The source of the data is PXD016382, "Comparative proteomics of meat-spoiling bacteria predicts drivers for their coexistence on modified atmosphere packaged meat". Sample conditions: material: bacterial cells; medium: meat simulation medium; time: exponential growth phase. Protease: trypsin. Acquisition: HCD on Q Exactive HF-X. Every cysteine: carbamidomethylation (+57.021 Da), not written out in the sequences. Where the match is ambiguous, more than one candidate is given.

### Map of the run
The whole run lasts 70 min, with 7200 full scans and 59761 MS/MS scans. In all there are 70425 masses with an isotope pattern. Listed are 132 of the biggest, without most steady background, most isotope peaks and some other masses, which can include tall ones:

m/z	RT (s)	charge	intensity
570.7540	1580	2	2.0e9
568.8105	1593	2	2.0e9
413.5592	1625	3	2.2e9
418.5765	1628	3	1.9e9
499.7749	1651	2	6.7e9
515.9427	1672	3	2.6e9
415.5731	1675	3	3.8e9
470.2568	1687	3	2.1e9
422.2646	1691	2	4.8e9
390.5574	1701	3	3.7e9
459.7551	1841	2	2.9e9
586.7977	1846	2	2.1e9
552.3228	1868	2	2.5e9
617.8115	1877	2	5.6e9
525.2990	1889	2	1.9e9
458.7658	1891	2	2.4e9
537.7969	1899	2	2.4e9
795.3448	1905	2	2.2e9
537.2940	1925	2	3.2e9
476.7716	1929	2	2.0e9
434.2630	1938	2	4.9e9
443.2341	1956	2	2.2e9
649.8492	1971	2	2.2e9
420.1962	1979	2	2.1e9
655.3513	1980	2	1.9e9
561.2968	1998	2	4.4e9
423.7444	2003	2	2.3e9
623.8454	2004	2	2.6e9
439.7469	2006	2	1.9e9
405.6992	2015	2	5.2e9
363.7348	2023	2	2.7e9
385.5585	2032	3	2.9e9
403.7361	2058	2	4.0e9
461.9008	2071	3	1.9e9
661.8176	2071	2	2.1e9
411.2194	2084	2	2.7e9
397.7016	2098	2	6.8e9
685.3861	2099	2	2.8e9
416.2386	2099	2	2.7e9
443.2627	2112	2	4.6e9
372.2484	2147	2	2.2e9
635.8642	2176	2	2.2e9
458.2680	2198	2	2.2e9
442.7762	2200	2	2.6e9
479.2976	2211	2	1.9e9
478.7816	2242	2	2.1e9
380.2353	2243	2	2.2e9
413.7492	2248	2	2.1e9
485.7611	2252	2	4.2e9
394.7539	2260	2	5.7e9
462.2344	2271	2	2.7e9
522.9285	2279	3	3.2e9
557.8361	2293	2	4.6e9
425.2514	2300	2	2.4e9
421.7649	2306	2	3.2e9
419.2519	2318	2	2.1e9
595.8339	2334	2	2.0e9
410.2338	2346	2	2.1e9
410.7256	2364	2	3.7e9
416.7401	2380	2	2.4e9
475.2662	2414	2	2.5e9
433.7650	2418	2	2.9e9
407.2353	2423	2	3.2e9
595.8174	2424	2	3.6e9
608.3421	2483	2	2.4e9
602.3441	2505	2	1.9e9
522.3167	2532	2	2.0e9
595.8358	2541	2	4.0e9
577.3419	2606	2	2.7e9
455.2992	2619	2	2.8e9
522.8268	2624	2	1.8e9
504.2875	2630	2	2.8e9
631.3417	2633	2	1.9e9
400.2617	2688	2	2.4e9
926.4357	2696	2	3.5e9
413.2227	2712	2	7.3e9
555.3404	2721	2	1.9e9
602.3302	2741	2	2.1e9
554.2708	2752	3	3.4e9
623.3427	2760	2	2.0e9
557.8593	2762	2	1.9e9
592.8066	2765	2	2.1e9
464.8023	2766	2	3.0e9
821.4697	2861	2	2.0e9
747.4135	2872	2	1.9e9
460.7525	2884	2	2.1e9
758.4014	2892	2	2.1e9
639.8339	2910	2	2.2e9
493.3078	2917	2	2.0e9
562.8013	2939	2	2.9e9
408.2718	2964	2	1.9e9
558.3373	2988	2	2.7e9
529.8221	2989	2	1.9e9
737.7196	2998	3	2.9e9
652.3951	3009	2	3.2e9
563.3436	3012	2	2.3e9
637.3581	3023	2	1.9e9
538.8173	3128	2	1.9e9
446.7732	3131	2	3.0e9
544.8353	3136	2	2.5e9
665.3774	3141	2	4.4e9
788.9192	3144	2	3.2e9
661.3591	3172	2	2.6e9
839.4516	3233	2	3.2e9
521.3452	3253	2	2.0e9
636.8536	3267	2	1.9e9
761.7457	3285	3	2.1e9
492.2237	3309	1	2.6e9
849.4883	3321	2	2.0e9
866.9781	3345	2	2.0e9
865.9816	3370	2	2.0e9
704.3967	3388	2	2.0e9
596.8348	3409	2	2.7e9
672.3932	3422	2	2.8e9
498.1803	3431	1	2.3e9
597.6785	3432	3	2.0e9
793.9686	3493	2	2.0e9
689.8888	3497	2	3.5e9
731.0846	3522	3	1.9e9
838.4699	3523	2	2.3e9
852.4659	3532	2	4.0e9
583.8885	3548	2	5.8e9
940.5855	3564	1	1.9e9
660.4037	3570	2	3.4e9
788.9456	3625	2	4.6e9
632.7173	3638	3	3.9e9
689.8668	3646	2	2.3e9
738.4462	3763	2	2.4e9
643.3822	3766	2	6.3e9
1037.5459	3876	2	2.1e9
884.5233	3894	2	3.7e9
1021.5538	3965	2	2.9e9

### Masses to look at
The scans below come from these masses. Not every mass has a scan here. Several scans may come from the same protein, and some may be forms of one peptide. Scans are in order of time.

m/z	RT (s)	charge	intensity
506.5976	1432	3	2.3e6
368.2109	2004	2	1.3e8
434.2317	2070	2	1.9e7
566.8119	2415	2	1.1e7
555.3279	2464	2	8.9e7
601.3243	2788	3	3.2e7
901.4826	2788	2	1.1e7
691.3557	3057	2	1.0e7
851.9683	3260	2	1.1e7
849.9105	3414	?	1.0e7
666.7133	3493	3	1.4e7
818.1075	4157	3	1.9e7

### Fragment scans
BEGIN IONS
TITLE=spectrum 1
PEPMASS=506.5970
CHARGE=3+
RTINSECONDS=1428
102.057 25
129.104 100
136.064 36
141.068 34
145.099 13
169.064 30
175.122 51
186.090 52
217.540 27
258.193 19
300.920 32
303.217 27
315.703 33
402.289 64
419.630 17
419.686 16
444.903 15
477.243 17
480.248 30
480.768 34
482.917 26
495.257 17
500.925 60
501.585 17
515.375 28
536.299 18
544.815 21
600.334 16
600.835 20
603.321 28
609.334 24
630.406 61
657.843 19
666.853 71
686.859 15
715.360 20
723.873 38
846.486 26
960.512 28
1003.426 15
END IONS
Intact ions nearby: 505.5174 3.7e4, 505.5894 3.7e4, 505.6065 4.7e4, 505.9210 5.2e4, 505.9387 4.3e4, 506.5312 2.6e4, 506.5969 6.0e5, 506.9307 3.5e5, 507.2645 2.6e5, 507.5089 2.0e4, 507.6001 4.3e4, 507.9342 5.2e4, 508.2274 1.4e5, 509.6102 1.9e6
Proposed peptides:
1. ANDEKNSEDIVKR	99%
Ions assigned:
666.853	y11++
402.289	y3
630.406	y5
500.925	parent-NH3+++
186.090	b2
175.122	y1
723.873	y12++
480.768	y8++
315.703	y5++
169.064	b2-NH3
960.512	y8
515.375	y4
303.217	y2
482.917	y12+++
846.486	y7
102.057	E immonium
609.334	y10++
544.815	y9++
715.360	y12-NH3++
600.835	y10-NH3++
258.193	y4++
657.843	y11-H2O++
536.299	y9-NH3++
600.334	y10-H2O++
444.903	y11+++
1003.426	b9

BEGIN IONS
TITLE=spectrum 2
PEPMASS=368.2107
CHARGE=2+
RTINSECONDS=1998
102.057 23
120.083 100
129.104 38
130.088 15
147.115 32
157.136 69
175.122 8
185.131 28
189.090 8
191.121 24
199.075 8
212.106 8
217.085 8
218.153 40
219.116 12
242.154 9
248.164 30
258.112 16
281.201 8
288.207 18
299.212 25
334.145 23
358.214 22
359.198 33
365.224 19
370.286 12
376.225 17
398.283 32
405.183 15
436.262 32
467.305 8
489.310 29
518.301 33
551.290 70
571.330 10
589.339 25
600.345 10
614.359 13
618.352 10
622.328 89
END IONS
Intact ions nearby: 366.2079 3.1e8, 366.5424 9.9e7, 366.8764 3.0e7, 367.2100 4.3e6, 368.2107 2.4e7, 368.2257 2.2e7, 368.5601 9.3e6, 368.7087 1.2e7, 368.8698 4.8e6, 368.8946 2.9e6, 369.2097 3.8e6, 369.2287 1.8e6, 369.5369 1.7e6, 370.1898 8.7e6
Proposed peptides:
1. LADAFAK	99%
Ions assigned:
120.083	F immonium
622.328	y6
551.290	y5
157.136	a2
218.153	y2
129.104	y1-H2O
436.262	y4
147.115	y1
185.131	b2
191.121	int AF-CO
334.145	int DAF
365.224	y3
258.112	int ADA
130.088	y1-NH3
405.183	int ADAF
219.116	int AF
Probable second peptide in the scan: KGLVSEIQTK/3 at m/z 368.23, with y2 248.164, b3 299.212, y3 376.225, b4 398.283, y4 489.310, b6 614.359, y5 618.352

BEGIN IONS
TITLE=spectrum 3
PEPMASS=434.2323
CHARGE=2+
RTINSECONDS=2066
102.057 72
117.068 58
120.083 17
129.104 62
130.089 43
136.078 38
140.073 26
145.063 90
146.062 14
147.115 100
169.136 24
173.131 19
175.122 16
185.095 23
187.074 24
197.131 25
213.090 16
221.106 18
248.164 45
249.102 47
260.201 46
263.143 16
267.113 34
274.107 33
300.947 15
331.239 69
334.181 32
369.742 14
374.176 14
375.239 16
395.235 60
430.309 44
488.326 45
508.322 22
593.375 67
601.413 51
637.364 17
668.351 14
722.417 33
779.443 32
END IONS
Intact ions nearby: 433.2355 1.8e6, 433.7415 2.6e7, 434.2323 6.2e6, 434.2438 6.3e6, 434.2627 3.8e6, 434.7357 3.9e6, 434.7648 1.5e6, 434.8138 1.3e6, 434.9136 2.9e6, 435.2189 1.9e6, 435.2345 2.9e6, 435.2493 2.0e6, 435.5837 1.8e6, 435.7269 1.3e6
Proposed peptides:
1. ETEIFTK	99%
Ions assigned:
147.115	y1
102.057	a1
129.104	y1-H2O
395.235	y3
248.164	y2
130.089	y1-NH3
508.322	y4
120.083	F immonium
637.364	y5
213.090	b2-H2O

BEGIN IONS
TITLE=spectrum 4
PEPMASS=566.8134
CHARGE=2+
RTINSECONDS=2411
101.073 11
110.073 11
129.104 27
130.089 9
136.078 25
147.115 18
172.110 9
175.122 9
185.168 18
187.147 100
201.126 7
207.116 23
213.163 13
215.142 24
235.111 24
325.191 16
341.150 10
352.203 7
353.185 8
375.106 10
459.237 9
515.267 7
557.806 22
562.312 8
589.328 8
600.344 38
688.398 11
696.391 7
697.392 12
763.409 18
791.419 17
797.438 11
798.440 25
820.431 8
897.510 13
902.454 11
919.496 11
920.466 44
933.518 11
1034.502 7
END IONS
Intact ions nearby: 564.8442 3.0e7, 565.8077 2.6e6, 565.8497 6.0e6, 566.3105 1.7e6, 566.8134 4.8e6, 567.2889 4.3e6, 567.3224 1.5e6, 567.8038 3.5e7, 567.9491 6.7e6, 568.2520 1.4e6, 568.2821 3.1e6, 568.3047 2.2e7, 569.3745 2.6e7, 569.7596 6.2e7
Proposed peptides:
1. QAGLYPDQLK	90%
Ions assigned:
600.344	y5
136.078	Y immonium
557.806	parent-H2O++
147.115	y1
763.409	y6
933.518	y8
101.073	a1
130.089	y1-NH3
172.110	a2
353.185	b4-NH3
352.203	b4-H2O
515.267	b5-H2O

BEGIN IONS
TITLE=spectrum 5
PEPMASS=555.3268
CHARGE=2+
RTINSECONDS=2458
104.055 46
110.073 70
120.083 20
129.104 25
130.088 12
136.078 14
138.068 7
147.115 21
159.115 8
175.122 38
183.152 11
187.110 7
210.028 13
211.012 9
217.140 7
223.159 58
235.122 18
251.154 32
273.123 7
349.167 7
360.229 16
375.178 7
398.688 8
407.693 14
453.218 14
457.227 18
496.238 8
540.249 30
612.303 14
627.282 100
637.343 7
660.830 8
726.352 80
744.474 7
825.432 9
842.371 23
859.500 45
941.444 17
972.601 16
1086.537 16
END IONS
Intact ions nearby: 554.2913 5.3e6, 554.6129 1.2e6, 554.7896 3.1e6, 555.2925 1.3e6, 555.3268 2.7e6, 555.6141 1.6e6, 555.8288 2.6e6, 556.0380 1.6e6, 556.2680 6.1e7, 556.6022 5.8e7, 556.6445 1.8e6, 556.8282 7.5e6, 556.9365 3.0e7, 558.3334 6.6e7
Proposed peptides:
1. HIDASLIGGVK	99%
Ions assigned:
110.073	H immonium
223.159	a2
859.500	y9
251.154	b2
129.104	y1-H2O
147.115	y1
360.229	y4
130.088	y1-NH3
637.343	b6
744.474	y8

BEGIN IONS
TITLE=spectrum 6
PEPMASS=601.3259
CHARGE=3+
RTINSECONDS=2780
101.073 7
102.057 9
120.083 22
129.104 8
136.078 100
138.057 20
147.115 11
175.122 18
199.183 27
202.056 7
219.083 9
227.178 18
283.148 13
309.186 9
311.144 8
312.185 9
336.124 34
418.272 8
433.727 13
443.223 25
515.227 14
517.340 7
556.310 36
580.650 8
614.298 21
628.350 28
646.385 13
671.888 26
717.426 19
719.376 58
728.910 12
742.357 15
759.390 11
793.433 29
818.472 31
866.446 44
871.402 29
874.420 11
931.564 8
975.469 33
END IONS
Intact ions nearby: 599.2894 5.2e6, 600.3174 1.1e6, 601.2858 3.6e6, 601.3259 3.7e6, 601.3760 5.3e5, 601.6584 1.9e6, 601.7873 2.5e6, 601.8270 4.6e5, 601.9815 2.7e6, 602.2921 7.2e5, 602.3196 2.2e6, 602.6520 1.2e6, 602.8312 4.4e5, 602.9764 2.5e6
Proposed peptides:
1. ERDNVQELTAEVTAVK	99%
Ions assigned:
818.472	y8
871.402	b7
614.298	b5
717.426	y7
742.357	b6
515.227	b4
646.385	y6
147.115	y1
102.057	a1
129.104	y1-H2O
931.564	y9
418.272	y4
101.073	Q immonium
517.340	y5
Probable second peptide in the scan: DGYFYIMHR/2 at m/z 601.29, with y1 175.122, y2 312.185, b3 336.124, y3 443.223, y4 556.310, y5 719.376, y6 866.446

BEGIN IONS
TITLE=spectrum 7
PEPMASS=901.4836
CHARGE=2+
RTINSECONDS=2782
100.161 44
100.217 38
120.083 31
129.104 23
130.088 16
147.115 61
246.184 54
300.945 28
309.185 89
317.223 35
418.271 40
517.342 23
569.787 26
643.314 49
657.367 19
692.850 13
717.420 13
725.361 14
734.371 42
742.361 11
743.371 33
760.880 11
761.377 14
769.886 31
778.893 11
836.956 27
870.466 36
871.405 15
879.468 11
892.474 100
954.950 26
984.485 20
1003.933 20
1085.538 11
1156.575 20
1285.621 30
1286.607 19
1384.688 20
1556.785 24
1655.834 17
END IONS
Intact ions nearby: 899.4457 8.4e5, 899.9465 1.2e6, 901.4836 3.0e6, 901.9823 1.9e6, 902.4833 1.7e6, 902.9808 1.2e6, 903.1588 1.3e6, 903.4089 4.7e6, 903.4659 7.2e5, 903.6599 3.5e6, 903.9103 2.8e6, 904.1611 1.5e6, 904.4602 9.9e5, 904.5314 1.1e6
The same neutral mass as scan 6, in a different charge state and at about the same time. Recurring here: that scan's b6, b7, y1, y4, y5 and y7.
Proposed peptides:
1. ERDNVQELTAEVTAVK	99%
Ions assigned:
892.474	parent-H2O++
147.115	y1
246.184	y2
643.314	b11++
734.371	b13-H2O++
418.271	y4
317.223	y3
743.371	b13++
769.886	b14-H2O++
1285.621	b11
836.956	y15++
569.787	b10-H2O++
1556.785	b14
129.104	y1-H2O
517.342	y5
984.485	b8
1384.688	b12
1156.575	b10
1655.834	b15
130.088	y1-NH3
871.405	b7
692.850	b12++
717.420	y7
742.361	b6
778.893	b14++
1085.538	b9

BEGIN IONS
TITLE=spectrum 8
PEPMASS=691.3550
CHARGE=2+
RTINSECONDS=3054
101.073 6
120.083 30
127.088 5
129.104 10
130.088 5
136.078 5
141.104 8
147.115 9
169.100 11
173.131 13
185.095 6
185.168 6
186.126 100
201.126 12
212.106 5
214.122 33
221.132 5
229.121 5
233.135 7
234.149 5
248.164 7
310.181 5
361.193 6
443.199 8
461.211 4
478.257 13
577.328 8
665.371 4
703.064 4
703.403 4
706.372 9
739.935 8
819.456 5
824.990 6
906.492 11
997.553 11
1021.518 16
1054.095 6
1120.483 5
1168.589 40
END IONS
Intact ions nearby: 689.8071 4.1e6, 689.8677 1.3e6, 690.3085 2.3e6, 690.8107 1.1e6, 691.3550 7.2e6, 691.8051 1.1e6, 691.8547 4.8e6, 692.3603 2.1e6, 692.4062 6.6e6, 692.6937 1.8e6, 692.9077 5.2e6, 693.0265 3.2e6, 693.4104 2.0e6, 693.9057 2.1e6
Proposed peptides:
1. NVFDSLEVTETK	99%
Ions assigned:
186.126	a2
1168.589	y10
214.122	b2
120.083	F immonium
1021.518	y9
478.257	y4
173.131	int SL-CO
201.126	int SL
906.492	y8
129.104	y1-H2O
147.115	y1
706.372	y6
577.328	y5
248.164	y2
361.193	b3
229.121	int EV
819.456	y7
130.088	y1-NH3

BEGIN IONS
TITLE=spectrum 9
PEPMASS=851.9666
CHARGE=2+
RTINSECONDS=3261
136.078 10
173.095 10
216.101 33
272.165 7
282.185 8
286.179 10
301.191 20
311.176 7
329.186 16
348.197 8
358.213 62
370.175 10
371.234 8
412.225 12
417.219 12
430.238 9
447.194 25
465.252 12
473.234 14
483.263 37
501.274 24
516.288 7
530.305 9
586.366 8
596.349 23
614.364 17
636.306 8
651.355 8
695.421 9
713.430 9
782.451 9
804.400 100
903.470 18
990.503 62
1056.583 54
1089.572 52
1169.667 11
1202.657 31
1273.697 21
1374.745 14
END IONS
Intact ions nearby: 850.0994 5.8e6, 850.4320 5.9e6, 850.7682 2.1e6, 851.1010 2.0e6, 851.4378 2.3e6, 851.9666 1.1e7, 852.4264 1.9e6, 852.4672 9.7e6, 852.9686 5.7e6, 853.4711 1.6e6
Proposed peptides:
1. TGGLTALVSVPAYDPNK	99%
Ions assigned:
804.400	y7
358.213	y3
990.503	y9
1089.572	y10
483.263	b6-H2O
216.101	b3
1202.657	y11
447.194	int PAYD
501.274	b6
596.349	b7-H2O
1273.697	y12
301.191	a4
903.470	y8
614.364	b7
329.186	b4
1374.745	y13
412.225	b5-H2O
286.179	int LTA
173.095	int TA
136.078	Y immonium
713.430	b8
695.421	b8-H2O
782.451	b9-H2O
430.238	b5
586.366	a7
636.306	y5
371.234	int ALVS
311.176	b4-H2O
272.165	int GLT

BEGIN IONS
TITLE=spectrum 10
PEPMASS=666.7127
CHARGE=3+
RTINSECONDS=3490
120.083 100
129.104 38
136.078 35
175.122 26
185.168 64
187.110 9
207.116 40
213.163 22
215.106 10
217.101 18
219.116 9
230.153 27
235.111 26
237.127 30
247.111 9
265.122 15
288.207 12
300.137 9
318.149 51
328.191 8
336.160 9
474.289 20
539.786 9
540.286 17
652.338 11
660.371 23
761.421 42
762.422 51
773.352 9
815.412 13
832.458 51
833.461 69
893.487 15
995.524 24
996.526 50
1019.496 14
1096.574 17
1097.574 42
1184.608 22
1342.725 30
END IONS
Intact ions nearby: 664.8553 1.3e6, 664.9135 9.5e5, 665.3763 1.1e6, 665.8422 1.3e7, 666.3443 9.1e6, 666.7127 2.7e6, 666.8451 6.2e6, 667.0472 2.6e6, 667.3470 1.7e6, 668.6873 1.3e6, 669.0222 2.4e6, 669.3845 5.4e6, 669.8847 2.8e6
Proposed peptides:
1. IVDVTKPILGFYYDNLK	90%
Ions assigned:
120.083	F immonium
185.168	a2
129.104	y1-H2O
136.078	Y immonium
1342.725	y11
213.163	b2
893.487	y15++
1019.496	y8
815.412	y6
652.338	y5
328.191	b3
Probable second peptide in the scan: FSTYATWWIR/2 at m/z 665.84, with y1 175.122, b2 235.111, y2 288.207, b3 336.160, y3 474.289, y4 660.371, y5 761.421, y6 832.458, y7 995.524, y8 1096.574

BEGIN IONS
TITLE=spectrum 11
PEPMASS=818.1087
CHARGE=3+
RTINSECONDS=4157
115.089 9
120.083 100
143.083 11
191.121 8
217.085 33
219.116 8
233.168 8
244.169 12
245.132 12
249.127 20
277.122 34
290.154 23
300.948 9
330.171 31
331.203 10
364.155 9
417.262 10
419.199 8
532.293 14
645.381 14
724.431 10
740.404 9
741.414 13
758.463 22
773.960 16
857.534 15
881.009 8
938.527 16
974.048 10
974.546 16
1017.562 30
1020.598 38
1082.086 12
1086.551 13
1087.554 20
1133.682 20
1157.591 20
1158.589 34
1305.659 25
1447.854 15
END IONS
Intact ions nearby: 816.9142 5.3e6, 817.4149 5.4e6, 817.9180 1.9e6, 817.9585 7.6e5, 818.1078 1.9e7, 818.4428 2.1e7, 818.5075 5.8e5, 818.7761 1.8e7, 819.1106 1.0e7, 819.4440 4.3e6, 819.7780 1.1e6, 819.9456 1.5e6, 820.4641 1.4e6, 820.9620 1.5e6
Proposed peptides:
1. AAFESADDVVSNLIYVLIDNKR	99%
Ions assigned:
120.083	F immonium
1020.598	y8
277.122	int FE
217.085	int ES
1017.562	y18++
290.154	b3
758.463	y6
1133.682	y9
249.127	int FE-CO
773.960	y13++
974.546	y17++ M+1
938.527	y16++
857.534	y7
1447.854	y12
532.293	y4
645.381	y5
1082.086	y19++
143.083	b2
974.048	y17++
417.262	y3
724.431	y12++
364.155	int FES
115.089	a2
881.009	y15++
219.116	int AF
191.121	int AF-CO
419.199	b4

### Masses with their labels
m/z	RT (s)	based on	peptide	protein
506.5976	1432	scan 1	ANDEKNSEDIVKR	Penicillin-binding transpeptidase domain-containing protein (A0A1D2LX13)
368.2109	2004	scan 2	LADAFAK	atpH
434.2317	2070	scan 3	ETEIFTK	Penicillin-binding transpeptidase domain-containing protein (A0A1D2LX13)
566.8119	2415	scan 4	QAGLYPDQLK	Penicillin-binding transpeptidase domain-containing protein (A0A1D2LX13)
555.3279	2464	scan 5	HIDASLIGGVK	atpH
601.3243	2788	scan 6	ERDNVQELTAEVTAVK	atpH
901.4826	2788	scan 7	ERDNVQELTAEVTAVK	atpH
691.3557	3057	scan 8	NVFDSLEVTETK	Penicillin-binding transpeptidase domain-containing protein (A0A1D2LX13)
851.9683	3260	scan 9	TGGLTALVSVPAYDPNK	Penicillin-binding transpeptidase domain-containing protein (A0A1D2LX13)
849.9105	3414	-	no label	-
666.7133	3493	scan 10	IVDVTKPILGFYYDNLK	Penicillin-binding transpeptidase domain-containing protein (A0A1D2LX13)
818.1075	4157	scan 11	AAFESADDVVSNLIYVLIDNKR	atpH

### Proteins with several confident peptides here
- Scans 1, 3, 4, 8, 9 and 10: 6 peptides of Penicillin-binding transpeptidase domain-containing protein (CNY62_03105, A0A1D2LX13). These scans cover residues 70-82, 85-96, 189-198, 372-388, 575-581 and 663-679 of its 679 residues.
- Scans 2, 5, 6, 7 and 11: 4 peptides of ATP synthase subunit delta (atpH, A0A1D2JXZ1). These scans cover residues 21-36, 65-86, 126-132 and 144-154 of its 180 residues.